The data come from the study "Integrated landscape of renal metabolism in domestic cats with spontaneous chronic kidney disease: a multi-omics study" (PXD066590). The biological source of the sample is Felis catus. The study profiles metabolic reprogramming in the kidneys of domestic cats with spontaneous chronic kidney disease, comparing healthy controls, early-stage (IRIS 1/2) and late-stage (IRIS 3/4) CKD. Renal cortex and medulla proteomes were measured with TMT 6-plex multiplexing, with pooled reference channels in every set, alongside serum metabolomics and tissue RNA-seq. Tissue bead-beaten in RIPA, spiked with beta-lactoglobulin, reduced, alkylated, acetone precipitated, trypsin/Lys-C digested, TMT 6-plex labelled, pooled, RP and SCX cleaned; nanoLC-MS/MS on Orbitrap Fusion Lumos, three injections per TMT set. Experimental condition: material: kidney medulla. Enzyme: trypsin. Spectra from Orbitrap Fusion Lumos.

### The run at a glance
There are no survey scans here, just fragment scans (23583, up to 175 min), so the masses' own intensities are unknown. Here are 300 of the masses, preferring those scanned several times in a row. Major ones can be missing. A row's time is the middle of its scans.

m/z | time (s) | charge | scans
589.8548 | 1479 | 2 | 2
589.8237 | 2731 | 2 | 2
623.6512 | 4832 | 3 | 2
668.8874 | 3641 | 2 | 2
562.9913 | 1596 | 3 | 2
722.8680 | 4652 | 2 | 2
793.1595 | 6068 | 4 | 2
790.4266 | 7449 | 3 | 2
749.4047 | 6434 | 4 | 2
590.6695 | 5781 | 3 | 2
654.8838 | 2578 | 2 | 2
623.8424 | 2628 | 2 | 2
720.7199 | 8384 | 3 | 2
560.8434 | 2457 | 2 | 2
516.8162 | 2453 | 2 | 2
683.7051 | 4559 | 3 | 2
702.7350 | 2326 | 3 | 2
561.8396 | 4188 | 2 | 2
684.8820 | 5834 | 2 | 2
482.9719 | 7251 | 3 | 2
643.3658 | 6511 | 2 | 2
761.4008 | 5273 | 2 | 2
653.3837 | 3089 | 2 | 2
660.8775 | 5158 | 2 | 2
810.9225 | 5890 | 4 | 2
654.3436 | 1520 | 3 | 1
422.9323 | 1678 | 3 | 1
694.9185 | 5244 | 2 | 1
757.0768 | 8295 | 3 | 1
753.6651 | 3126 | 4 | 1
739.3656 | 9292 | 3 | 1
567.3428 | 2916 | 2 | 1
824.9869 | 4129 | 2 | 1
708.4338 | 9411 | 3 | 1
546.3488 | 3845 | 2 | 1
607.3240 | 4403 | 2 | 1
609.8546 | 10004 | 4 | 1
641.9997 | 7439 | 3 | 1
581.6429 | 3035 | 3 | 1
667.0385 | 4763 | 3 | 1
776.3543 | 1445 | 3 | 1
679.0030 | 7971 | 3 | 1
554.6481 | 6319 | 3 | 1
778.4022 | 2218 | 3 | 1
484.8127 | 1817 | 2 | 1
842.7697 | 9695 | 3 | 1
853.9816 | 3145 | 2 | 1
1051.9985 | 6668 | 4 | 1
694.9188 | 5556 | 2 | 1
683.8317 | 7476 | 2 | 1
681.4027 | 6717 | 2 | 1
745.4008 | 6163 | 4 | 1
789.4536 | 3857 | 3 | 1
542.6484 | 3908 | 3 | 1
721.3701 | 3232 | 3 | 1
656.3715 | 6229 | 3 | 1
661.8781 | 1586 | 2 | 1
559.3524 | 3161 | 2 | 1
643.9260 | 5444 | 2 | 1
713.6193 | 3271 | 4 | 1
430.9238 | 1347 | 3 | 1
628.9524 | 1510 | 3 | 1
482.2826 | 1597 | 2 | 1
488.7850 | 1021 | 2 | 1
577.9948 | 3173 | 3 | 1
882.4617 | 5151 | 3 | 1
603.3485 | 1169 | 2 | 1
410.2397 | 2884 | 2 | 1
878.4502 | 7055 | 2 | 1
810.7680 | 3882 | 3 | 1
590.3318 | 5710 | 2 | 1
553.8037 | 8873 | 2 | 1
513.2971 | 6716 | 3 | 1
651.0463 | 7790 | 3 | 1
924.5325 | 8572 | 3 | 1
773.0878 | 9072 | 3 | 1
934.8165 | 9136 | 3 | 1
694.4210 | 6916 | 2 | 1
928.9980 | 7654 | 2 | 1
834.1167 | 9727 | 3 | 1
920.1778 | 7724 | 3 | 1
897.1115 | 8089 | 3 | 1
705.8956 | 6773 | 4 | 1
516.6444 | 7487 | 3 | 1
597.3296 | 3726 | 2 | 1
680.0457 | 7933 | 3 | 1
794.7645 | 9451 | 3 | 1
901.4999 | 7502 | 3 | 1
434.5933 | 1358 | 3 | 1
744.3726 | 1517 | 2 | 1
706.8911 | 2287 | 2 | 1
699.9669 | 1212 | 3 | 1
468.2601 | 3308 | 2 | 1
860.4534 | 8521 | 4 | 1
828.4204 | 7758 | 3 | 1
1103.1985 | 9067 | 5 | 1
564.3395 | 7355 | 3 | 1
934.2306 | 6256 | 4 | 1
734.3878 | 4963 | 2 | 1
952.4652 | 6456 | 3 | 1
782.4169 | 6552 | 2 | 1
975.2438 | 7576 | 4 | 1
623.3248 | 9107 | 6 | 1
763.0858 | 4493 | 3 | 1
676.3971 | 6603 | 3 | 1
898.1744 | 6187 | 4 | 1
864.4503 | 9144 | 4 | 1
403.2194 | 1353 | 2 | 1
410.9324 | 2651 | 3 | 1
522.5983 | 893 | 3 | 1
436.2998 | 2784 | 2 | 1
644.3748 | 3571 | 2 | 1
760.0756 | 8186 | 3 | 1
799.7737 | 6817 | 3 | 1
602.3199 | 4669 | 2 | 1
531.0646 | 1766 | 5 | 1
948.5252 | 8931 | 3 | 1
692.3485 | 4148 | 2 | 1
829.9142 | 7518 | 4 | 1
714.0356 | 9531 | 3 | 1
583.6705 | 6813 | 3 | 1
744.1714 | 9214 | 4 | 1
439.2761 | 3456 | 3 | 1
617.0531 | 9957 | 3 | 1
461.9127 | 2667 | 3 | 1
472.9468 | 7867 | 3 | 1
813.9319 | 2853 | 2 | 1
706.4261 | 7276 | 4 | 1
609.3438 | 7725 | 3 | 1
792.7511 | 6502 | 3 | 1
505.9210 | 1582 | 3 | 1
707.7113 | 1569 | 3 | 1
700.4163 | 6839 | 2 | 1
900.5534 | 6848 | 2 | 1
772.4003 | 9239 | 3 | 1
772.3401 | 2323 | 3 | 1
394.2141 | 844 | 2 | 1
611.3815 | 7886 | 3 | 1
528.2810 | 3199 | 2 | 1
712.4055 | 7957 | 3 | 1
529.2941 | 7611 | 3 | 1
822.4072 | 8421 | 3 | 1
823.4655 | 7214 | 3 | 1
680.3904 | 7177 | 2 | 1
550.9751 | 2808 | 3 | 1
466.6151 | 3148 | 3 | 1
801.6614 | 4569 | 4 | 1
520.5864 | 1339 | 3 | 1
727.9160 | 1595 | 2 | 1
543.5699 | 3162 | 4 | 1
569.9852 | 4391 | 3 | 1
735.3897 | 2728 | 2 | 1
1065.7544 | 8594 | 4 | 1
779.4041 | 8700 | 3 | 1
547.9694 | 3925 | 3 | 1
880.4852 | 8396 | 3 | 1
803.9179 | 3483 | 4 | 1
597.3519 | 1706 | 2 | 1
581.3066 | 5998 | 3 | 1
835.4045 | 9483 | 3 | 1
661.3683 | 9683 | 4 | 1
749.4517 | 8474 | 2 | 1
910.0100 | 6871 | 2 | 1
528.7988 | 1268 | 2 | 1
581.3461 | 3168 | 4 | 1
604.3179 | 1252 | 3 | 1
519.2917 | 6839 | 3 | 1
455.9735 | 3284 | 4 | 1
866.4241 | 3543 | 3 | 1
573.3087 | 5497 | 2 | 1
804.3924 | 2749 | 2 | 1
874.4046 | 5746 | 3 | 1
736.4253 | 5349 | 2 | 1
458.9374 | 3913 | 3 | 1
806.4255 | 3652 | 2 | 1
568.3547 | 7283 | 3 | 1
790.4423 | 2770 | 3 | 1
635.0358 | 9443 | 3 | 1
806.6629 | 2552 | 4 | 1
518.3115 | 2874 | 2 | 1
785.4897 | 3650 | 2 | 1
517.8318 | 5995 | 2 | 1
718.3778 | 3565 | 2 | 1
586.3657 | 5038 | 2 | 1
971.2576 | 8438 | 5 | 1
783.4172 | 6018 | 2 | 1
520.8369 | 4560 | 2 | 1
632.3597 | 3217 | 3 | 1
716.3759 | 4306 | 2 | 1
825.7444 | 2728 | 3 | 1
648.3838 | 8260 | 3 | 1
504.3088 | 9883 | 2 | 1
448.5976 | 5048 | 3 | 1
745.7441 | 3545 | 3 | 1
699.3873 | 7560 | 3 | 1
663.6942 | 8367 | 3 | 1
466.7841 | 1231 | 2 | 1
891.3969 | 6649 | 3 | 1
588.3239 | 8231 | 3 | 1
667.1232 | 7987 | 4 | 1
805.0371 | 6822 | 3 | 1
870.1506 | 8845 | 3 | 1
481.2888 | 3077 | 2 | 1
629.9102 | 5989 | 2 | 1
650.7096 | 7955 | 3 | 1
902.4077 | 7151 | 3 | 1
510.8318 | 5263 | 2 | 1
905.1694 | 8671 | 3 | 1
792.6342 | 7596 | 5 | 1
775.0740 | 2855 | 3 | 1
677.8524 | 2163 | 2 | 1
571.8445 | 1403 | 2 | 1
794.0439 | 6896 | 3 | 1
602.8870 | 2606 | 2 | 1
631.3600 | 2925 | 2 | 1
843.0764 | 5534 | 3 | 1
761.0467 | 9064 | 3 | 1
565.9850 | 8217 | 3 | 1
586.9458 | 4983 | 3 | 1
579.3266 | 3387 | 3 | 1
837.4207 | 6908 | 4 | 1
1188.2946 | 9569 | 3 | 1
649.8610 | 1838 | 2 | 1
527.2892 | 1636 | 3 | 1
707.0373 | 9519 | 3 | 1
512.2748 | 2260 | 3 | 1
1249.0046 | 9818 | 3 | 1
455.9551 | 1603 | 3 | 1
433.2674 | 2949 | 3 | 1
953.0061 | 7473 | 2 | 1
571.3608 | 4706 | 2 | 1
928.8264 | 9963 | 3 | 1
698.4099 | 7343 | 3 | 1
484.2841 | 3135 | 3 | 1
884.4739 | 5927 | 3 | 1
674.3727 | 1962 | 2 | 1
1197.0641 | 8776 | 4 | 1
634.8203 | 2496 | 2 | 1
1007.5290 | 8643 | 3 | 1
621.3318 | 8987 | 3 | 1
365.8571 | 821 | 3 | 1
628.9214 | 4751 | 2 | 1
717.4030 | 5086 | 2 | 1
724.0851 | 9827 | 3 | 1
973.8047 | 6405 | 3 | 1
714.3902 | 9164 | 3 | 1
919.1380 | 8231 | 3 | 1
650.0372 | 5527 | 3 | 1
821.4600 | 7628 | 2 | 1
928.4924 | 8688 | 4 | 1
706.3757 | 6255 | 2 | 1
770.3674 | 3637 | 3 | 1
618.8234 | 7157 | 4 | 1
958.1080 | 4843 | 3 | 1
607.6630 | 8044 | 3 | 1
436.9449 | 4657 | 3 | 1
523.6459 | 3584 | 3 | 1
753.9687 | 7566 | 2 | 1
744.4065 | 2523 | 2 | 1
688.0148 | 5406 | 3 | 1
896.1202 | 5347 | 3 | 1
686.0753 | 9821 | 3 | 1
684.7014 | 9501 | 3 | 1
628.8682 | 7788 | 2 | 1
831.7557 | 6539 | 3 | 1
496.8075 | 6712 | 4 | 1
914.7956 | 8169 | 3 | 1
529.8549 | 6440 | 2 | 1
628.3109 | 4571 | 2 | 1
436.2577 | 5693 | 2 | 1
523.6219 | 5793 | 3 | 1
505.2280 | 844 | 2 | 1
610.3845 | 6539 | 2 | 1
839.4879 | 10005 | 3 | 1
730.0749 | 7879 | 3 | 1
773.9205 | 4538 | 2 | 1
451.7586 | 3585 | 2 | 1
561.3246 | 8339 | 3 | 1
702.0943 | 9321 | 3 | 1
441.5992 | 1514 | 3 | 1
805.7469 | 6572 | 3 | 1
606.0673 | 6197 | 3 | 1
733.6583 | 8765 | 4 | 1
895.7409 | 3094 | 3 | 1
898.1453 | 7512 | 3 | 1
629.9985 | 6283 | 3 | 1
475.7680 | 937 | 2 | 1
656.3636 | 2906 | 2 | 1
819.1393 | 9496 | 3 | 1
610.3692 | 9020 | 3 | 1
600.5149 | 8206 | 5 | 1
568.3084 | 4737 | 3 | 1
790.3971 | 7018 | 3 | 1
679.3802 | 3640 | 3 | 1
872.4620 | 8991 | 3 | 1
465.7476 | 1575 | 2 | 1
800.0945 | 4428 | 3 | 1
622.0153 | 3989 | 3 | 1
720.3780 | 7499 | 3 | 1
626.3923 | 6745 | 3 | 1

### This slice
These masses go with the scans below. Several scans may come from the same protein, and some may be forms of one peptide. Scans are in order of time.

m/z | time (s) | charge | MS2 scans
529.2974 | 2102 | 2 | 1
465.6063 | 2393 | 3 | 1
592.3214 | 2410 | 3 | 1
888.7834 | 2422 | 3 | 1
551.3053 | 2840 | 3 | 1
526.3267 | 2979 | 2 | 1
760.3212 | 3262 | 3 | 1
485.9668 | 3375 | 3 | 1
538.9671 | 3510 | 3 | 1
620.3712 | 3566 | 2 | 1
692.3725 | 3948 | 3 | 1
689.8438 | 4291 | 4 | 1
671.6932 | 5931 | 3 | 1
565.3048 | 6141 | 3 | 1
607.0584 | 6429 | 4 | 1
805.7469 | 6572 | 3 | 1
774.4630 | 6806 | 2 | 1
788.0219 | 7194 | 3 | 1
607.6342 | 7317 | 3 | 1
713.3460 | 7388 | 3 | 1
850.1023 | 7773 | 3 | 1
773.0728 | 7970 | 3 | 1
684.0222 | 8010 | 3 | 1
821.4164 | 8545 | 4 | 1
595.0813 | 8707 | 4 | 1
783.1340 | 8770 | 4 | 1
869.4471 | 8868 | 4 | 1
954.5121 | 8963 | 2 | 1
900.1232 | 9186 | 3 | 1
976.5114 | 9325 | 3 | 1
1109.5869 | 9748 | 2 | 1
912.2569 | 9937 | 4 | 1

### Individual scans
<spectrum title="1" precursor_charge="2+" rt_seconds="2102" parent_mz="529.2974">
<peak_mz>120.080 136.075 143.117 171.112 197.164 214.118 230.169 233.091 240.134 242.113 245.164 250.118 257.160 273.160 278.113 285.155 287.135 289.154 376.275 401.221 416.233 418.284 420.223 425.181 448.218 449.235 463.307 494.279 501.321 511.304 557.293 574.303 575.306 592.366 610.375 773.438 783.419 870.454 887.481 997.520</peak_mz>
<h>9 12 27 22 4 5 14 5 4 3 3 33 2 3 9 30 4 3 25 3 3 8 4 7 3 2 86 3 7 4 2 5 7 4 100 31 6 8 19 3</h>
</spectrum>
Proposed peptides:
1. AVNYFSK[TMT6plex] (98%)
Protein: Clathrin heavy chain (CLTC, A0ABI7Z5T9)
Fragment matches: y3 (610.38), y2 (463.31), int. NY-28 (250.12), y4 (773.44), b3 (285.16), a2 (143.12), y1 (376.28), b2 (171.11), y5 (887.48), tag ion (230.17), imm Y (136.08), int. NY (278.11), imm F (120.08), y5-17 (870.45), int. NYF (425.18), int. VN (214.12), a4 (420.22), y3-18 (592.37), b4 (448.22), a3 (257.16)

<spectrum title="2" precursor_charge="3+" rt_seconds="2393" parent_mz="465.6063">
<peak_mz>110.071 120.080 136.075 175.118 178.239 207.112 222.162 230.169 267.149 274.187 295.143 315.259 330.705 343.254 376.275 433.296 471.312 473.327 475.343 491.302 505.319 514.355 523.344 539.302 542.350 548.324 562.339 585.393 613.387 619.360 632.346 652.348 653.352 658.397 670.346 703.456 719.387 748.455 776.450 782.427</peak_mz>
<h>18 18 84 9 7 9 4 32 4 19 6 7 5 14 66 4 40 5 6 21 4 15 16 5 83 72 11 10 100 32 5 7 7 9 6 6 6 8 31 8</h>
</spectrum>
Proposed peptides:
1. [TMT6plex]-LQAAYAGDK[TMT6plex] (99%)
Protein: Spectrin beta chain (SPTBN1, A0ABI7VRP5)
Fragment matches: b4 (613.39), imm Y (136.08), b3 (542.35), y3 (548.32), y1 (376.28), b2 (471.31), tag ion (230.17), y4 (619.36), b5 (776.45), y2 (491.30), a3 (514.36), b1 (343.25), a4 (585.39), a5 (748.46), y5 (782.43), a1 (315.26)

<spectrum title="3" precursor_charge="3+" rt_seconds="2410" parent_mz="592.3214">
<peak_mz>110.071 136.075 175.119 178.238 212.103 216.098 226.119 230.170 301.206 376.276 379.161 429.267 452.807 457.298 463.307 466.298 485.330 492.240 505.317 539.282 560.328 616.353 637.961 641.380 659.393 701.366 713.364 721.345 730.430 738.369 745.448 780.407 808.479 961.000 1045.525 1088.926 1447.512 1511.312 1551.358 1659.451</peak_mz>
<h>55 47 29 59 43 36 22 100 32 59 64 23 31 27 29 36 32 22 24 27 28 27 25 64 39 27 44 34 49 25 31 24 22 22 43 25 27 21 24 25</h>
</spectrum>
Proposed peptides:
1. [TMT6plex]-ALASSAPNLQTETSR (99%)
Protein: Prominin 2 (PROM2, A0ABI7XZV1)
Fragment matches: tag ion (230.17), b5-18 (641.38), b6 (730.43), y9 (1045.53), b5 (659.39), y6 (721.35), b3 (485.33), b1 (301.21), y1 (175.12), y4 (492.24)

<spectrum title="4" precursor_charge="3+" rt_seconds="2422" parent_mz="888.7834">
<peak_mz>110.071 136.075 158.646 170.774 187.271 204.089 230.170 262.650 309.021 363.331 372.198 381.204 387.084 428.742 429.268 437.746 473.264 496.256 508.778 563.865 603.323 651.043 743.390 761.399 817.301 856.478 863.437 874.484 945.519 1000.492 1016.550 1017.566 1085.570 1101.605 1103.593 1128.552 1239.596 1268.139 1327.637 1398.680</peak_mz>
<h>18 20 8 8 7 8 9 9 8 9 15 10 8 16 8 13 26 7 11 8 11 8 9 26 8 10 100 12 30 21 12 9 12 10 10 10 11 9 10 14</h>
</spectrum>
Proposed peptides:
1. [TMT6plex]-AQSSASLAASYAAQQHPQAAASYR (99%)
Protein: RRM domain-containing protein (RBM14, A0ABI8ARP5)
Fragment matches: y8 (863.44), b8 (945.52), b6 (761.40), y9 (1000.49), imm Y (136.08), imm H (110.07), y13 (1398.68), b10-18 (1085.57), b9 (1016.55), b7 (874.48), b4 (603.32), y11-17 (1239.60), b7-18 (856.48), b10 (1103.59), y10 (1128.55), y12 (1327.64), b6-18 (743.39), tag ion (230.17), b2 (429.27), y4 (496.26)

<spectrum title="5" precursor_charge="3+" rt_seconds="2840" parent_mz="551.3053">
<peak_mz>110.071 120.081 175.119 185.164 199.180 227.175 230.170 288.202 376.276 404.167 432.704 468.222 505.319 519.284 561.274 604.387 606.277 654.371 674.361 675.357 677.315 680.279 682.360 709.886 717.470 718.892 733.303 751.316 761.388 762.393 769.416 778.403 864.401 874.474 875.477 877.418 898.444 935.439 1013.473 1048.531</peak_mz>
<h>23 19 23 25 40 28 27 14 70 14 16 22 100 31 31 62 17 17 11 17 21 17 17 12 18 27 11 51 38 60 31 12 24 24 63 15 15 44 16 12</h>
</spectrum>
Proposed peptides:
1. EHHFEAIALVEK[TMT6plex] (99%)
Protein: NADP-dependent oxidoreductase domain-containing protein (A0ABI7ZPU9)
Fragment matches: y2 (505.32), y1 (376.28), y3 (604.39), b6 (751.32), b8 (935.44), tag ion (230.17), b7 (864.40), imm H (110.07), b8(2+) (468.22), imm F (120.08), y4 (717.47), b5 (680.28), b7(2+) (432.70), b3 (404.17), b9 (1048.53), b6-18 (733.30)

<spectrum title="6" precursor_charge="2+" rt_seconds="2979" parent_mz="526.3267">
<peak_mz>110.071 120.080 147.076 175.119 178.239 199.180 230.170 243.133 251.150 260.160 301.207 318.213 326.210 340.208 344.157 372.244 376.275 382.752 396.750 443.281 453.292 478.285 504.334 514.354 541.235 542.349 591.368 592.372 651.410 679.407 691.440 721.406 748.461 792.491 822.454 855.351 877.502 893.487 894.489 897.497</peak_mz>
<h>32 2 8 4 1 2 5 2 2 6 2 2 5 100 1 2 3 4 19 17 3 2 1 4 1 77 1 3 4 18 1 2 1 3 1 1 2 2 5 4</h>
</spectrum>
Proposed peptides:
1. [TMT6plex]-AAAVHLLQ (99%)
Protein: Tetratricopeptide repeat protein 38 (TTC38, A0ABI8A2M0)
Fragment matches: b5(2+) (340.21), b4 (542.35), imm H (110.07), b6(2+) (396.75), b5 (679.41), b3 (443.28), y1 (147.08), y2 (260.16), tag ion (230.17), a5 (651.41), a4 (514.35), b6 (792.49), b7(2+) (453.29), b2 (372.24), int. HL (251.15), y2-17 (243.13), b1 (301.21)

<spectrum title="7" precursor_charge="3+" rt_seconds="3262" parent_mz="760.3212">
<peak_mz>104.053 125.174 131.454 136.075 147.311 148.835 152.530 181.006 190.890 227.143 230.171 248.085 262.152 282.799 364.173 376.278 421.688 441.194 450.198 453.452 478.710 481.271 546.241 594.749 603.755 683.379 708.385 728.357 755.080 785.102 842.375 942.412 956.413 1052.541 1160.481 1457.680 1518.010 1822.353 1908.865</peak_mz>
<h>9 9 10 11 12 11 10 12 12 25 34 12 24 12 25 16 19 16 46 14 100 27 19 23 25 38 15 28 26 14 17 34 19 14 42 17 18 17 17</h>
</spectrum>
Proposed peptides:
1. [TMT6plex]-GGHMDDGGYSMNFNMSSSR (99%)
Protein: RRM domain-containing protein (A0ABI7WIZ7)
Fragment matches: b8(2+) (478.71), b7(2+) (450.20), y10 (1160.48), tag ion (230.17), y8 (942.41), b3 (481.27), b5(2+) (364.17), b10(2+) (603.76), y2 (262.15), b10-18(2+) (594.75), b6(2+) (421.69), b8 (956.41), b6 (842.38), b7-18(2+) (441.19), imm Y (136.08), imm M (104.05)

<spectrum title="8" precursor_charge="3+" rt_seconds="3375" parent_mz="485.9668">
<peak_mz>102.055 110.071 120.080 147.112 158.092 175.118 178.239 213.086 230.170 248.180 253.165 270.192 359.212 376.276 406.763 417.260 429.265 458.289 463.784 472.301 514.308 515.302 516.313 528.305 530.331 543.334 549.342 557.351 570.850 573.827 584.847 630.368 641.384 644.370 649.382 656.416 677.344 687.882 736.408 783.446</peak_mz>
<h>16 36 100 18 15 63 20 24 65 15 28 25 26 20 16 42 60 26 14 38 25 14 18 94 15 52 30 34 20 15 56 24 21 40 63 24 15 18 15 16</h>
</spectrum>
Proposed peptides:
1. [TMT6plex]-ELALRNELIR (99%)
Protein: Spectrin beta chain (SPTBN1, A0ABI7VRP5)
Fragment matches: b7(2+) (528.31), tag ion (230.17), y1 (175.12), b8(2+) (584.85), b3 (543.33), y5 (644.37), b2 (472.30), y9(2+) (549.34), b1 (359.21), y2-18 (270.19), b4 (656.42), b9(2+) (641.38), y6-17 (783.45), imm E (102.06), b5(2+) (406.76), y4 (530.33), y1-17 (158.09), b6(2+) (463.78)

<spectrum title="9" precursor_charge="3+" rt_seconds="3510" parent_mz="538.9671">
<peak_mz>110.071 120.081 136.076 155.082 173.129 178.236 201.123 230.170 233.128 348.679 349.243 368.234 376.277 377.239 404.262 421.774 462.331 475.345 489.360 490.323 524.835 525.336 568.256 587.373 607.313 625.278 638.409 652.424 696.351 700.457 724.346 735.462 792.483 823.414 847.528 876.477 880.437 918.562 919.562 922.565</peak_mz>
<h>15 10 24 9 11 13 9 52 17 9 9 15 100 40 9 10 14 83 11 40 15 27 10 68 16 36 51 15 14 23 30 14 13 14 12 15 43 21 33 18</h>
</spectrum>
Proposed peptides: no confident match

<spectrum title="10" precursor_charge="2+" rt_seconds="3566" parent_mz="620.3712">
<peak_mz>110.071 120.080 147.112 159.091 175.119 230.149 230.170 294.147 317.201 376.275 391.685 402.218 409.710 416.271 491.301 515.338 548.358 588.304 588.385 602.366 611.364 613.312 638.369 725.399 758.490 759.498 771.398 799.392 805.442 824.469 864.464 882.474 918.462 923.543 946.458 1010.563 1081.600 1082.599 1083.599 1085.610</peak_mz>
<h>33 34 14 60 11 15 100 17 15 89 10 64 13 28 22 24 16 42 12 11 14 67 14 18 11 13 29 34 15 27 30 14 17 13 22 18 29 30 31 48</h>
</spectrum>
Proposed peptides:
1. [TMT6plex]-SVVSFDK[TMT6plex] (99%)
Protein: Scaffold attachment factor B (SAFB, A0ABI7ZQH9)
Fragment matches: tag ion (230.17), y1 (376.28), imm F (120.08), b6 (864.46), b2 (416.27), y5 (824.47), b3 (515.34), y2 (491.30), y4 (725.40), b1 (317.20), y3 (638.37), precursor-18(2+) (611.36), y6 (923.54), b4 (602.37)

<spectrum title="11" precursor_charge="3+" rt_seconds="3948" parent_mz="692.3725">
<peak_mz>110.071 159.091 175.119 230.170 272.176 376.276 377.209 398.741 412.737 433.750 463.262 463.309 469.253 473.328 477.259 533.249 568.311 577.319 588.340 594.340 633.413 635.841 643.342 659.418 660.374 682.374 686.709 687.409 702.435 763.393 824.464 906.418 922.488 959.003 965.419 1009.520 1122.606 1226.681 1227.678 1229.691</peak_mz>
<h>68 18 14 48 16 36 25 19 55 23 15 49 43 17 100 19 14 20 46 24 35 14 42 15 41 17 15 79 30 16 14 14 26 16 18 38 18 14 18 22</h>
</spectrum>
Proposed peptides:
1. [TMT6plex]-MVQVHELSC[Carbamidomethyl]EGISK[TMT6plex] (99%)
Protein: Protein transport protein SEC23 (SEC23B, A0ABI7VWI9)
Fragment matches: b6(2+) (477.26), b4 (687.41), imm H (110.07), b5(2+) (412.74), y2 (463.31), tag ion (230.17), b3 (588.34), y7 (1009.52), y1 (376.28), y4 (633.41), y6 (922.49), b8(2+) (577.32), y8 (1122.61), b8-18(2+) (568.31), b5 (824.46)

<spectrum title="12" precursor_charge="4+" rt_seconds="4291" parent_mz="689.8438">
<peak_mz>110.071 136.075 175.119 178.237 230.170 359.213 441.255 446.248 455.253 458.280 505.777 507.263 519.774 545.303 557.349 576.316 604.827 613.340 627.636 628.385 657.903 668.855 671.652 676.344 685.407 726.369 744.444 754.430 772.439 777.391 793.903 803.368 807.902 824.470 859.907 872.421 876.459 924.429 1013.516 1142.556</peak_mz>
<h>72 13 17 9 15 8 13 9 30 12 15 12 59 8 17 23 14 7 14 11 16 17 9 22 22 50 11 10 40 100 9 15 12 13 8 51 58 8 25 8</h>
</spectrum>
Proposed peptides:
1. [TMT6plex]-EVVAGSHELGQDYEHVTMLQER (99%)
Protein: Spectrin beta chain (SPTBN1, A0ABI7VRP5)
Fragment matches: y6 (777.39), imm H (110.07), b8(2+) (519.77), y7 (876.46), b14(2+) (872.42), b12(2+) (726.37), b6 (772.44), b7(2+) (455.25), y8 (1013.52), b9(2+) (576.32), b5 (685.41), y5 (676.34), b3 (557.35), y1 (175.12), b11(2+) (668.86), y13(2+) (803.37), tag ion (230.17), b15(3+) (627.64), b10(2+) (604.83), imm Y (136.08), b2 (458.28), b13(2+) (807.90), y8(2+) (507.26), b4 (628.39), a6 (744.44), b6-18 (754.43), b7-18(2+) (446.25), y15(2+) (924.43), b1 (359.21), y4 (545.30), y9 (1142.56), y14(2+) (859.91)

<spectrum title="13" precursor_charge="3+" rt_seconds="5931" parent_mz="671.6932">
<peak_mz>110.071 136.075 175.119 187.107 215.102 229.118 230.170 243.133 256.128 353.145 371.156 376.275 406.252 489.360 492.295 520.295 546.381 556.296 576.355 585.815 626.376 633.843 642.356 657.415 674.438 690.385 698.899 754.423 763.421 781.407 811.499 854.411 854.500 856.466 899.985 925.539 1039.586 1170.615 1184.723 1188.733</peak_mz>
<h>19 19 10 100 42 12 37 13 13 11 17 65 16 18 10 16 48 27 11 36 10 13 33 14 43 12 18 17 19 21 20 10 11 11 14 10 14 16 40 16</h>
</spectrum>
Proposed peptides:
1. DVSSVELLMNNHQGIK[TMT6plex] (99%)
Protein: Spectrin beta chain (SPTBN1, A0ABI7VRP5)
Fragment matches: a2 (187.11), y1 (376.28), y3 (546.38), y4 (674.44), b2 (215.10), tag ion (230.17), y8(2+) (585.82), y9(2+) (642.36), y5 (811.50), y11(2+) (763.42), imm H (110.07), y10(2+) (698.90), y2 (489.36), b4-18 (371.16), y5(2+) (406.25), y7(2+) (520.30), y8 (1170.62), y4-17 (657.42), y14(2+) (899.99), y7 (1039.59), y9-17(2+) (633.84), int. EL (243.13), int. VE (229.12), y10-17(2+) (690.39), y13(2+) (856.47), y6 (925.54)

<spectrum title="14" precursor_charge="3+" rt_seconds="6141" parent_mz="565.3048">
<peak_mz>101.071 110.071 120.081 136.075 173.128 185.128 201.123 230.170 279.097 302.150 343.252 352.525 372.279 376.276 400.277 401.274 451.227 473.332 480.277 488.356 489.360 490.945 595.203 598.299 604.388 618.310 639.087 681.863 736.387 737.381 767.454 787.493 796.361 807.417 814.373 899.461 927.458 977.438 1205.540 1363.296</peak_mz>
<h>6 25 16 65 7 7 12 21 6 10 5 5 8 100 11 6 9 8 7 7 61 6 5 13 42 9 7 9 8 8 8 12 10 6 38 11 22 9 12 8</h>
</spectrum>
Proposed peptides:
1. ALEHFTDLYDIK[TMT6plex] (99%)
Protein: Clathrin heavy chain (CLTC, A0ABI7Z5T9)
Fragment matches: y1 (376.28), imm Y (136.08), y2 (489.36), y3 (604.39), b7 (814.37), imm H (110.07), b8 (927.46), tag ion (230.17), imm F (120.08), b5 (598.30), b10 (1205.54), a8 (899.46), b7-18 (796.36), b4 (451.23), y9-18(2+) (681.86), y4 (767.45), b2 (185.13), int. YD (279.10)

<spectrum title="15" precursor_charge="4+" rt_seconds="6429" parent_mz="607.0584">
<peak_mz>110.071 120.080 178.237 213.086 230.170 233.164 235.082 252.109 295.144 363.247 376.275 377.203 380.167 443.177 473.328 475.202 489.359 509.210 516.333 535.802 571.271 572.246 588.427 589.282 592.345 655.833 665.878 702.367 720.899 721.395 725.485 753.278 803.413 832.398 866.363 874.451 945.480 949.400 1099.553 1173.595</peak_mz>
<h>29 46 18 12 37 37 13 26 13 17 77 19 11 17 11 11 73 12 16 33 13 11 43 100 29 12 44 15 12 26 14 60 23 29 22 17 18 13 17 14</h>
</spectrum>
Proposed peptides:
1. NHQEEDLTQFLC[Carbamidomethyl]ANHVLK[TMT6plex] (99%)
Protein: Protein canopy homolog 3 (CNPY3, A0ABI8AFZ5)
Fragment matches: y1 (376.28), y2 (489.36), b6 (753.28), imm F (120.08), y9(2+) (665.88), y3 (588.43), tag ion (230.17), y7(2+) (535.80), imm H (110.07), y8(2+) (592.35), b2 (252.11), y10-17(2+) (721.40), b7 (866.36), y4(2+) (363.25), y4 (725.49), b8-18 (949.40), b2-17 (235.08), b4 (509.21), b8-18(2+) (475.20), b3 (380.17)

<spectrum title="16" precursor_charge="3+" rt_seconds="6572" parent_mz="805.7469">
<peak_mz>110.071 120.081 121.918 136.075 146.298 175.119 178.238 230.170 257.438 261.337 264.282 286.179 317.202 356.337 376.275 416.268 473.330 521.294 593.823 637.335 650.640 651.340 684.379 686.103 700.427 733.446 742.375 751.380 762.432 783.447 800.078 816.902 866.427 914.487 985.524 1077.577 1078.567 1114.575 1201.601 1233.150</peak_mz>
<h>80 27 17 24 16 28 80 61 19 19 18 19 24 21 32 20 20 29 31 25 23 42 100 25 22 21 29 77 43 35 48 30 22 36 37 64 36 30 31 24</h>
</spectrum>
Proposed peptides:
1. [TMT6plex]-GFSLQLSDHSEAMVPVAGQGR (99%)
Protein: EGF-like domain-containing protein (LRP2, A0ABI8A380)
Fragment matches: y7 (684.38), imm H (110.07), b12(2+) (751.38), b8 (1077.58), tag ion (230.17), precursor-17(3+) (800.08), b5 (762.43), b10(2+) (651.34), y10 (985.52), y9 (914.49), y8 (783.45), y12 (1201.60), b13(2+) (816.90), y11 (1114.58), b3 (521.29), b12-18(2+) (742.38), y1 (175.12), imm F (120.08), b14(2+) (866.43)

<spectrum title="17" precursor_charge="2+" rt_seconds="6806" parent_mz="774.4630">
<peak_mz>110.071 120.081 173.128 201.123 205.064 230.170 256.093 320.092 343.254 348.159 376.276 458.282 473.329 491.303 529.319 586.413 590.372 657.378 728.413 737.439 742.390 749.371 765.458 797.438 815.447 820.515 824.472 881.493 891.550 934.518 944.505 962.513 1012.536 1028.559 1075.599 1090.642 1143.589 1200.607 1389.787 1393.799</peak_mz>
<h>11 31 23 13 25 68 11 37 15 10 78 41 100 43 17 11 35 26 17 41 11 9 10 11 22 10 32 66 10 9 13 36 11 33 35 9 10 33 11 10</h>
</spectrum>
Proposed peptides:
1. [TMT6plex]-LDAQASFLPK[TMT6plex] (99%)
Protein: Inter-alpha-trypsin inhibitor heavy chain H1 (ITIH1, A0ABI8AD18)
Fragment matches: y2 (473.33), y1 (376.28), tag ion (230.17), b2 (458.28), b7 (962.51), b8 (1075.60), imm F (120.08), b4 (657.38), b6 (815.45), b3 (529.32), b5 (728.41), b1 (343.25), b7-18 (944.51), y3 (586.41), b6-18 (797.44), y6 (891.55), precursor-18(2+) (765.46), y5 (820.52), y8 (1090.64), a7 (934.52)

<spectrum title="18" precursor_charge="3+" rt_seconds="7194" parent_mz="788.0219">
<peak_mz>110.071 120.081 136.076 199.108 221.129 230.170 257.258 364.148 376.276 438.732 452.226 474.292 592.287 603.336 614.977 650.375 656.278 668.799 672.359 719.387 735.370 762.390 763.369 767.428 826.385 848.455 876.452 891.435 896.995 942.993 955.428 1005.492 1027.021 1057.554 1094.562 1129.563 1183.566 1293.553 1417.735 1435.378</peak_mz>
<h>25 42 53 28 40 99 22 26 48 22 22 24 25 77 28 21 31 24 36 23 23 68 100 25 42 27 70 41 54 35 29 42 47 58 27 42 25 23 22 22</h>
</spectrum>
Proposed peptides:
1. [TMT6plex]-LMEC[Carbamidomethyl]LEGNC[Carbamidomethyl]AEGLGM[Oxidation]NYR (99%)
Protein: Prothrombin (F2, A0ABI7XSQ2)
Fragment matches: b4 (763.37), tag ion (230.17), b3 (603.34), b5 (876.45), y7-64 (762.39), imm Y (136.08), y7 (826.39), b6 (1005.49), y8-64 (891.44), y5 (656.28), y8 (955.43), a5 (848.46), y5-64 (592.29), b2 (474.29), a4 (735.37), y12-64 (1293.55), y3 (452.23)

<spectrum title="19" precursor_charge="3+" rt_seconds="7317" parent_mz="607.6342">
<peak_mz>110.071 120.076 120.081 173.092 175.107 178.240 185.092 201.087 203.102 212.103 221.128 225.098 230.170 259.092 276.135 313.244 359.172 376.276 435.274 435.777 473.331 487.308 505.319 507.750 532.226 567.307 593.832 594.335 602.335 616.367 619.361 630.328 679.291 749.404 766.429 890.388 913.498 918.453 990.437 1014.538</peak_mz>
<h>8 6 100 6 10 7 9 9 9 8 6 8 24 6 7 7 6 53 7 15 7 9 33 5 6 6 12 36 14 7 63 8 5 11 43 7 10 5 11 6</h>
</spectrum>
Proposed peptides:
1. TTAEEFQTFFNEK[TMT6plex] (99%)
Protein: Prothrombin (F2, A0ABI7XSQ2)
Fragment matches: imm F (120.08), y3 (619.36), y1 (376.28), y4 (766.43), y2 (505.32), tag ion (230.17), y3-17 (602.34), y4-17 (749.40), y5 (913.50), a2 (175.11), int. AE (201.09), y2-18 (487.31), b2-18 (185.09), b2 (203.10), int. FQ (276.14), b8-18 (890.39), b5 (532.23), int. TA (173.09), int. EE (259.09), y6 (1014.54), b6 (679.29)

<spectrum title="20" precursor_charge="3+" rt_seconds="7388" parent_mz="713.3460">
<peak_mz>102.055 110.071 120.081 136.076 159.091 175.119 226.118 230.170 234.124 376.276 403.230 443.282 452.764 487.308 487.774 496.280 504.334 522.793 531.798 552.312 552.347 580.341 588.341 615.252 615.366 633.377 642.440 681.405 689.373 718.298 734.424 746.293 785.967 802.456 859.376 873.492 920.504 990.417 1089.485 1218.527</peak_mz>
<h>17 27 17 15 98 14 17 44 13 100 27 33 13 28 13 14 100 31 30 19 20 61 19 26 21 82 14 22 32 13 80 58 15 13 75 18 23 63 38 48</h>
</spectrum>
Proposed peptides:
1. NFTDHMLMVEWTEQK[TMT6plex] (99%)
Protein: Branched-chain-amino-acid aminotransferase (BCAT2, A0ABI8AA92)
Fragment matches: y2 (504.33), y1 (376.28), imm W (159.09), y3 (633.38), y4 (734.42), b7 (859.38), b8 (990.42), b6 (746.29), b10 (1218.53), tag ion (230.17), b9 (1089.49), y2-17 (487.31), imm H (110.07), b5 (615.25), y5 (920.50), y3-18 (615.37), imm E (102.06), imm F (120.08), a6 (718.30), a2 (234.12)

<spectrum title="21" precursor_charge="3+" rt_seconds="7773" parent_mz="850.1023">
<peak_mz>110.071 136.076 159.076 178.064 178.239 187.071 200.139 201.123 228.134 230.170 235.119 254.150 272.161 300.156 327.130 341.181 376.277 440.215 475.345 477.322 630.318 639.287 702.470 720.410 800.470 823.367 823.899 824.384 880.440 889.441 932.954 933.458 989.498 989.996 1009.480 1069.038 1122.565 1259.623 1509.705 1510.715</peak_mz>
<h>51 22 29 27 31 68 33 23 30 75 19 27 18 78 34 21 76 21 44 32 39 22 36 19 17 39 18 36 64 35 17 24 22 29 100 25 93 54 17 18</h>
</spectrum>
Proposed peptides:
1. DALLSALSIQNYHLEC[Carbamidomethyl]NETK[TMT6plex] (99%)
Protein: Spectrin beta chain (SPTBN1, A0ABI7VRP5)
Fragment matches: y6 (1009.48), y7 (1122.57), b3 (300.16), y1 (376.28), tag ion (230.17), b2 (187.07), y5 (880.44), y8 (1259.62), imm H (110.07), y8(2+) (630.32), y11-17(2+) (824.38), y12(2+) (889.44), y2 (477.32), y14(2+) isotope (990.00), a2 (159.08), y13(2+) isotope (933.46), int. LS (201.12), y14(2+) (989.50), imm Y (136.08), y4 (720.41), y11-18(2+) (823.90), a3 (272.16), y13(2+) (932.95)

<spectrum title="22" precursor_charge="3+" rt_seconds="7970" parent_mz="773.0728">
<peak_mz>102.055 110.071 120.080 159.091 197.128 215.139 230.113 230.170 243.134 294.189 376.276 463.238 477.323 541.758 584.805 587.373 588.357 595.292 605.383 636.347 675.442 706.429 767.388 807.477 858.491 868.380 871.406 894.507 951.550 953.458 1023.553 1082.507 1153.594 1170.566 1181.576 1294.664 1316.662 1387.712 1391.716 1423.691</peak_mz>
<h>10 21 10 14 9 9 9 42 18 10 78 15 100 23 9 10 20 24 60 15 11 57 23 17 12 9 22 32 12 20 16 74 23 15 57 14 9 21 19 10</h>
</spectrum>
Proposed peptides:
1. LTGLHNMWEVLESTTQTK[TMT6plex] (99%)
Protein: Spectrin beta chain (SPTBN1, A0ABI7VRP5)
Fragment matches: y2 (477.32), y1 (376.28), b9 (1082.51), y3 (605.38), b10 (1181.58), y4 (706.43), tag ion (230.17), y6 (894.51), b9(2+) (541.76), b7 (767.39), imm H (110.07), y3-17 (588.36), b8 (953.46), int. LE (243.13), y5 (807.48), y7 (1023.55), b6 (636.35), b11 (1294.66), imm W (159.09), y3-18 (587.37), y3-18(2+) (294.19), b12 (1423.69), imm E (102.06), b2 (215.14), int. TQ (230.11), b2-18 (197.13)

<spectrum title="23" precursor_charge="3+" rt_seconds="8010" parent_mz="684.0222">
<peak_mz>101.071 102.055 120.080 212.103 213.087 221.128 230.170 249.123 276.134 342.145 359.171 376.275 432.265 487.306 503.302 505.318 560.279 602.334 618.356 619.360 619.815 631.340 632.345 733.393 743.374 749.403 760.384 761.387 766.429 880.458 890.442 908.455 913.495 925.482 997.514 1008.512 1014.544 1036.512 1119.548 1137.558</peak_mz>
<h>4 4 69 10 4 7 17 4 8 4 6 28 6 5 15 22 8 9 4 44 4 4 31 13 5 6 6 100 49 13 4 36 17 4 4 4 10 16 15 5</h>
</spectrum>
Compared with scan 19, the neutral mass is about 229.16 Da heavier. Shared peaks include that scan's y1, y2, y3, y4, y5 and y6. Shifted by that mass: scan 19's b2 to 432.27, b5 to 761.39, b6 to 908.46.
Proposed peptides:
1. [TMT6plex]-TTAEEFQTFFNEK[TMT6plex] (99%)
Protein: Prothrombin (F2, A0ABI7XSQ2)
Fragment matches: b5 (761.39), imm F (120.08), y4 (766.43), y3 (619.36), b6 (908.46), b4 (632.35), y1 (376.28), y2 (505.32), tag ion (230.17), y5 (913.50), b7 (1036.51), b8-18 (1119.55), b3 (503.30), a6 (880.46), a5 (733.39), y6 (1014.54), y3-17 (602.33), int. FQ (276.13), int. TF-28 (221.13), y4-17 (749.40), b2 (432.27), y2-18 (487.31), b8 (1137.56), b5-18 (743.37), int. TF (249.12), b6-18 (890.44), a7 (1008.51), imm E (102.06), imm Q (101.07), y6-17 (997.51)

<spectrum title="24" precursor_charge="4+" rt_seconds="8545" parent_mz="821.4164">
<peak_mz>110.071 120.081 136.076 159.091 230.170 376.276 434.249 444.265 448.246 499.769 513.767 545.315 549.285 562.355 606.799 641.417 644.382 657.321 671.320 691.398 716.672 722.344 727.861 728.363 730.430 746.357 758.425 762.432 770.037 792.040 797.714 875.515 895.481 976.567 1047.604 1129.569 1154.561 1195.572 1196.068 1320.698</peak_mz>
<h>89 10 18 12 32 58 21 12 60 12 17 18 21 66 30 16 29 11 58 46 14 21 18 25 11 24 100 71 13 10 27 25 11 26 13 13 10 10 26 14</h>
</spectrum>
Proposed peptides:
1. [TMT6plex]-VDTVNHMADELINSGHSDAATIAEWK[TMT6plex] (99%)
Protein: Spectrin beta chain (SPTBN1, A0ABI7VRP5)
Fragment matches: b5 (758.43), imm H (110.07), y4 (762.43), y2 (562.36), b6(2+) (448.25), b10(2+) (671.32), y1 (376.28), y3 (691.40), tag ion (230.17), b9(2+) (606.80), b4 (644.38), b21-17(2+) (1196.07), y6 (976.57), y5 (875.52), b11(2+) isotope (728.36), b18(3+) (722.34), b8(2+) (549.29), b3 (545.32), b11(2+) (727.86), b7(2+) (513.77), y10 (1320.70), y7 (1047.60), imm W (159.09), b2 (444.27), b6 (895.48), a5 (730.43), b9-17 (1195.57)

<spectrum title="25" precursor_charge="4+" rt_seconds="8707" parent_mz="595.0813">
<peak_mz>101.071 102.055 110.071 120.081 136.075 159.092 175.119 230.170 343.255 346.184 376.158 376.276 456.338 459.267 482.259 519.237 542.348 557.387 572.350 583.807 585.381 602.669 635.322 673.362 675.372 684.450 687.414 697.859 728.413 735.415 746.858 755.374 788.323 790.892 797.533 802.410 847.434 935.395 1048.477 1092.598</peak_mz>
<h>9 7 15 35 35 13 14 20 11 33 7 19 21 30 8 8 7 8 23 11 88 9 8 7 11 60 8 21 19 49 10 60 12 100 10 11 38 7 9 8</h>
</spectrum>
Proposed peptides:
1. [TMT6plex]-LLEVLADLDRAHEELQQR (99%)
Protein: RAS protein activator like 1 (RASAL1, A0ABI7ZZK6)
Fragment matches: y13(2+) (790.89), b3 (585.38), y12(2+) (755.37), b4 (684.45), y14(2+) (847.43), b2 (456.34), y11(2+) (697.86), tag ion (230.17), imm H (110.07), y1 (175.12), y9(2+) (583.81), b1 (343.26), y6 (802.41), y12-17(2+) (746.86), b5 (797.53), imm Q (101.07), a3 (557.39), imm E (102.06), y5 (673.36)

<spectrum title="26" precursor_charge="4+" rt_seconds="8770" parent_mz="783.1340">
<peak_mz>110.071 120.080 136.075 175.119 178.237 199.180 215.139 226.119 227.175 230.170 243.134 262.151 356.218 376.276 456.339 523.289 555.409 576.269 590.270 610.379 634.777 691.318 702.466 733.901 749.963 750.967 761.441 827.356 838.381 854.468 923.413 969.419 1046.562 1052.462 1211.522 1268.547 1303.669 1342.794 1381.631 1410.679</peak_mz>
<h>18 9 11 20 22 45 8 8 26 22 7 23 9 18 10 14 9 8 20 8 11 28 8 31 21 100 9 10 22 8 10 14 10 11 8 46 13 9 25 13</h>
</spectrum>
Proposed peptides:
1. [TMT6plex]-EM[Oxidation]NLIHAPQVADAILGNQMFTHYDR (90%)
Protein: a variant or close relative of Clathrin heavy chain (CLTC, A0ABI7Z5T9)
Fragment matches: y10 (1268.55), y5 (691.32), y11 (1381.63), tag ion (230.17), y6 (838.38), y4 (590.27), y1 (175.12), imm H (110.07), y7 (969.42), y23-18(2+) (1303.67), y10(2+) (634.78), imm Y (136.08), imm F (120.08), y9 (1211.52)

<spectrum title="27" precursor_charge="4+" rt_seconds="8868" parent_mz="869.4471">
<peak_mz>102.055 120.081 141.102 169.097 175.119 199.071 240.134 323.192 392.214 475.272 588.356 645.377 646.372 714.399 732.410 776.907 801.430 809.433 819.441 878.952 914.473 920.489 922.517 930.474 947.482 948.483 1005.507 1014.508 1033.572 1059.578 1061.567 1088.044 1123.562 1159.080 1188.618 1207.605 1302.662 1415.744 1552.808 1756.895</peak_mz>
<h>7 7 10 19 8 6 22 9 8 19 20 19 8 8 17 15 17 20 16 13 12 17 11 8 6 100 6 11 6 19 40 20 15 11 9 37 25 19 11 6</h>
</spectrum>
Proposed peptides:
1. [TMT6plex]-SGTIGSSELPAAFEAAGFHLNEHLYNMIIR (99%)
Protein: EF-hand domain-containing protein (PCYOX1, A0ABI7ZTT2)
Fragment matches: b8 (948.48), b9 (1061.57), y21(2+) (1207.61), y10 (1302.66), int. PAA (240.13), b4 (588.36), y6 (809.43), y18(2+) (1088.04), int. PA (169.10), y8 (1059.58), y11 (1415.74), b5 (645.38), b3 (475.27), b6 (732.41), a8 (920.49), b7-18 (801.43), b7 (819.44), y19(2+) (1123.56), y12(2+) (776.91), y14(2+) (878.95), y15(2+) (914.47), y12 (1552.81), y17(2+) (1014.51), y20(2+) (1159.08), y7 (922.52), int. PA-28 (141.10), y9 (1188.62), y5 (646.37), b8-18 (930.47), b6-18 (714.40), y1 (175.12), imm F (120.08), imm E (102.06), y14 (1756.90), a9 (1033.57), y17-18(2+) (1005.51)

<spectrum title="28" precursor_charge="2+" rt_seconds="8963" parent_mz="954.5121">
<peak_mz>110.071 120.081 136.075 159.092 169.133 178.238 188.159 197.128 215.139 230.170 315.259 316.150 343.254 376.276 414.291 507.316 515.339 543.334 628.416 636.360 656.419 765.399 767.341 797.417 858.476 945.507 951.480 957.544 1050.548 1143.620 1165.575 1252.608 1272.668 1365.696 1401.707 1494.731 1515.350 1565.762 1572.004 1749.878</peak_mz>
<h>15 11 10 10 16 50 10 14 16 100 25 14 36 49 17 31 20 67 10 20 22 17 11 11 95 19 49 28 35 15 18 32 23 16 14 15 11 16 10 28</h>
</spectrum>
Proposed peptides:
1. [TMT6plex]-LAEISDVWEEMK[TMT6plex] (99%)
Protein: Spectrin beta chain (SPTBN1, A0ABI7VRP5)
Fragment matches: tag ion (230.17), b6 (858.48), b3 (543.33), y1 (376.28), y5 (951.48), b1 (343.25), y6 (1050.55), y8 (1252.61), y2 (507.32), b7 (957.54), a1 (315.26), b9 (1272.67), b4 (656.42), y3 (636.36), a3 (515.34), precursor-18(2+) (945.51), y7 (1165.58), b2 (414.29), y4 (765.40), y9 (1365.70), y11 (1565.76), b8 (1143.62), y10 (1494.73), int. ISD (316.15), b10 (1401.71), imm W (159.09)

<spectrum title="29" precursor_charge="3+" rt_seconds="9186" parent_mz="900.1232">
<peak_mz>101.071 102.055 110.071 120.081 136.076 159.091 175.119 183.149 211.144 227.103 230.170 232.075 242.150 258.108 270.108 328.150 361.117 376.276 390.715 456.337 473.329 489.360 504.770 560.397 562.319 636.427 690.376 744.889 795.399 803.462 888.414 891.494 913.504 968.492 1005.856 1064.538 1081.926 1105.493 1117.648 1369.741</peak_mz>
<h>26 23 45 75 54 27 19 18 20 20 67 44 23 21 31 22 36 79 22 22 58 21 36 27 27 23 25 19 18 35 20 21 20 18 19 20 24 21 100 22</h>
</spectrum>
Proposed peptides:
1. AC[Carbamidomethyl]ELWEQILWDHPTDMLALK[TMT6plex] (90%)
Protein: Tetratricopeptide repeat protein 38 (TTC38, A0ABI8A2M0)
Fragment matches: y8 (1117.65), y1 (376.28), tag ion (230.17), imm H (110.07), b2 (232.08), b3 (361.12), imm W (159.09), y3 (560.40), imm Q (101.07), imm E (102.06), y10 (1369.74), y13(2+) (891.49), y2 (489.36)

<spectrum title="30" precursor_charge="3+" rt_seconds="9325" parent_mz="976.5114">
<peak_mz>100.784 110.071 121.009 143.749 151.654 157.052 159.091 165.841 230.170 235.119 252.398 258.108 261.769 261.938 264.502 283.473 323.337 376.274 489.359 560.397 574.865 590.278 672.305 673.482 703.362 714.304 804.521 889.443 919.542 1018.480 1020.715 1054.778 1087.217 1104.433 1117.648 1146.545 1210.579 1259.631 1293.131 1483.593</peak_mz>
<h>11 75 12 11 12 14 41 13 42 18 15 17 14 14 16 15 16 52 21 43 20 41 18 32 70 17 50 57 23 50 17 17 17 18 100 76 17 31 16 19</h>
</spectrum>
Relative to scan 29, the neutral mass is about 229.16 Da heavier. Shared peaks include scan 29's y1, y2, y3 and y8. Moved by the same mass: that scan's b3 to 590.28.
Proposed peptides:
1. [TMT6plex]-AC[Carbamidomethyl]ELWEQILWDHPTDMLALK[TMT6plex] (99%)
Protein: Tetratricopeptide repeat protein 38 (TTC38, A0ABI8A2M0)
Fragment matches: y8 (1117.65), b7 (1146.55), imm H (110.07), b4 (703.36), b5 (889.44), y1 (376.27), b6 (1018.48), y5 (804.52), y3 (560.40), tag ion (230.17), imm W (159.09), b3 (590.28), y4 (673.48), b8 (1259.63), y6 (919.54), y2 (489.36), int. HP (235.12), int. EQ (258.11)

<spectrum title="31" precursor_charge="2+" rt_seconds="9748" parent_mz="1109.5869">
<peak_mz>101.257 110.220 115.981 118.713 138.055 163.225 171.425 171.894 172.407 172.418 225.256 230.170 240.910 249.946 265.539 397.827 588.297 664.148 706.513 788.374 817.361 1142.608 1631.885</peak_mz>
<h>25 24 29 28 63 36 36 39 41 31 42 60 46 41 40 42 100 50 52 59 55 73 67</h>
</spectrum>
Proposed peptides:
1. [TMT6plex]-GWDAEIGIAPWQVMLFR (60%)
Protein: Prothrombin (F2, A0ABI7XSQ2), if the peptide is right
Fragment matches: b3 (588.30), b9 (1142.61), tag ion (230.17), b5 (788.37)

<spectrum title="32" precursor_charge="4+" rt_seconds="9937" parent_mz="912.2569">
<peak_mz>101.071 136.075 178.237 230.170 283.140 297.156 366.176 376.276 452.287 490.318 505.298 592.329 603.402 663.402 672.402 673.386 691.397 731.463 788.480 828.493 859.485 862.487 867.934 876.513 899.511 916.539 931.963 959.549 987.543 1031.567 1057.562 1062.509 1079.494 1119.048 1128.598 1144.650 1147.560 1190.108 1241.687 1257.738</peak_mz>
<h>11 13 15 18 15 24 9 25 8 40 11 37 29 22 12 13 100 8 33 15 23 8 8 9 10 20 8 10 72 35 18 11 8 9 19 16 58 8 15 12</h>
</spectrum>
Proposed peptides:
1. [TMT6plex]-FQSVPAQPGQTSPLLQYFGILLDQGQLNK[TMT6plex] (99%)
Protein: Clathrin heavy chain (CLTC, A0ABI7Z5T9)
Fragment matches: b4 (691.40), b7 (987.54), y2 (490.32), b3 (592.33), y7 (1031.57), y5 (788.48), y3 (603.40), y1 (376.28), int. PAQ (297.16), b6 (859.49), a4 (663.40), y6 (916.54), tag ion (230.17), y8 (1144.65), int. QPG (283.14), b4-18 (673.39), imm Y (136.08), y9 (1257.74), b2 (505.30), imm Q (101.07), y6-17 (899.51), a7 (959.55), y4 (731.46), int. PLLQ (452.29)
Another precursor seems to contribute: [TMT6plex]-LYQVEYAMEAIGHAGTC[Carbamidomethyl]LGILANDGVLLAAER, 4+, precursor 912.73. Ions: y6 (672.40), y8 (828.49), b5 (862.49), y10 (1057.56), y11 (1128.60), y12 (1241.69)

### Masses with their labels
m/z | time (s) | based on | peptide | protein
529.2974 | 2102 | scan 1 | AVNYFSK[TMT6plex] | CLTC
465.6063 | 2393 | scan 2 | [TMT6plex]-LQAAYAGDK[TMT6plex] | SPTBN1
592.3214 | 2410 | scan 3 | [TMT6plex]-ALASSAPNLQTETSR | PROM2
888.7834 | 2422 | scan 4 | [TMT6plex]-AQSSASLAASYAAQQHPQAAASYR | RBM14
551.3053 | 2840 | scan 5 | EHHFEAIALVEK[TMT6plex] | NADP-dependent oxidoreductase domain-containing protein (A0ABI7ZPU9)
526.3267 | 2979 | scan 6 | [TMT6plex]-AAAVHLLQ | TTC38
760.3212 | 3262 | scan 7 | [TMT6plex]-GGHMDDGGYSMNFNMSSSR | RRM domain-containing protein (A0ABI7WIZ7)
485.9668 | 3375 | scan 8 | [TMT6plex]-ELALRNELIR | SPTBN1
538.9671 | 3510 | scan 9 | no label | -
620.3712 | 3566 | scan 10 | [TMT6plex]-SVVSFDK[TMT6plex] | SAFB
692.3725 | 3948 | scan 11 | [TMT6plex]-MVQVHELSC[Carbamidomethyl]EGISK[TMT6plex] | SEC23B
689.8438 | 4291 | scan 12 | [TMT6plex]-EVVAGSHELGQDYEHVTMLQER | SPTBN1
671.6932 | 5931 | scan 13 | DVSSVELLMNNHQGIK[TMT6plex] | SPTBN1
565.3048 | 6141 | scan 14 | ALEHFTDLYDIK[TMT6plex] | CLTC
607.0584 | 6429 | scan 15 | NHQEEDLTQFLC[Carbamidomethyl]ANHVLK[TMT6plex] | CNPY3
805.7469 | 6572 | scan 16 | [TMT6plex]-GFSLQLSDHSEAMVPVAGQGR | LRP2
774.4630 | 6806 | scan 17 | [TMT6plex]-LDAQASFLPK[TMT6plex] | ITIH1
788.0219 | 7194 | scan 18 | [TMT6plex]-LMEC[Carbamidomethyl]LEGNC[Carbamidomethyl]AEGLGM[Oxidation]NYR | Prothrombin (A0ABI7XSQ2)
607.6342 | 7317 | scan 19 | TTAEEFQTFFNEK[TMT6plex] | Prothrombin (A0ABI7XSQ2)
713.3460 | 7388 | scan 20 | NFTDHMLMVEWTEQK[TMT6plex] | BCAT2
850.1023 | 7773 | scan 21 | DALLSALSIQNYHLEC[Carbamidomethyl]NETK[TMT6plex] | SPTBN1
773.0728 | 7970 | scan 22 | LTGLHNMWEVLESTTQTK[TMT6plex] | SPTBN1
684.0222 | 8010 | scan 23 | [TMT6plex]-TTAEEFQTFFNEK[TMT6plex] | Prothrombin (A0ABI7XSQ2)
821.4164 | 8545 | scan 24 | [TMT6plex]-VDTVNHMADELINSGHSDAATIAEWK[TMT6plex] | SPTBN1
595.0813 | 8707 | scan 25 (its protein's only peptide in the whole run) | [TMT6plex]-LLEVLADLDRAHEELQQR | RASAL1 (rests on one peptide)
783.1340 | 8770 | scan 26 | [TMT6plex]-EM[Oxidation]NLIHAPQVADAILGNQMFTHYDR | a variant or close relative of CLTC
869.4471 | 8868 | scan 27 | [TMT6plex]-SGTIGSSELPAAFEAAGFHLNEHLYNMIIR | PCYOX1
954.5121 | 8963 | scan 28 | [TMT6plex]-LAEISDVWEEMK[TMT6plex] | SPTBN1
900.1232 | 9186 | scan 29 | AC[Carbamidomethyl]ELWEQILWDHPTDMLALK[TMT6plex] | TTC38
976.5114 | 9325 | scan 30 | [TMT6plex]-AC[Carbamidomethyl]ELWEQILWDHPTDMLALK[TMT6plex] | TTC38
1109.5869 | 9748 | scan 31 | [TMT6plex]-GWDAEIGIAPWQVMLFR (uncertain) | Prothrombin (A0ABI7XSQ2), if the peptide is right
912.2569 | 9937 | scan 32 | [TMT6plex]-FQSVPAQPGQTSPLLQYFGILLDQGQLNK[TMT6plex] | CLTC

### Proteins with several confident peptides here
- Scans 1, 14, 26 and 32: 4 peptides of Clathrin heavy chain (CLTC, A0ABI7Z5T9) or of its close relatives.
- Scans 2, 8, 12, 13, 21, 22, 24 and 28: 8 peptides of Spectrin beta chain (SPTBN1, A0ABI7VRP5). These scans cover residues 394-403, 936-955, 1024-1035, 1342-1359, 1705-1726, 1742-1767, 1857-1865 and 1929-1944 of its 2351 residues.
- Scans 6, 29 and 30: 2 peptides of Tetratricopeptide repeat protein 38 (TTC38, A0ABI8A2M0). These scans cover residues 127-146 and 422-429 of its 429 residues.
- Scans 18, 19 and 23: 2 peptides of Prothrombin (F2, A0ABI7XSQ2). These scans cover residues 101-118 and 315-327 of its 622 residues. Scan 31 may belong here too.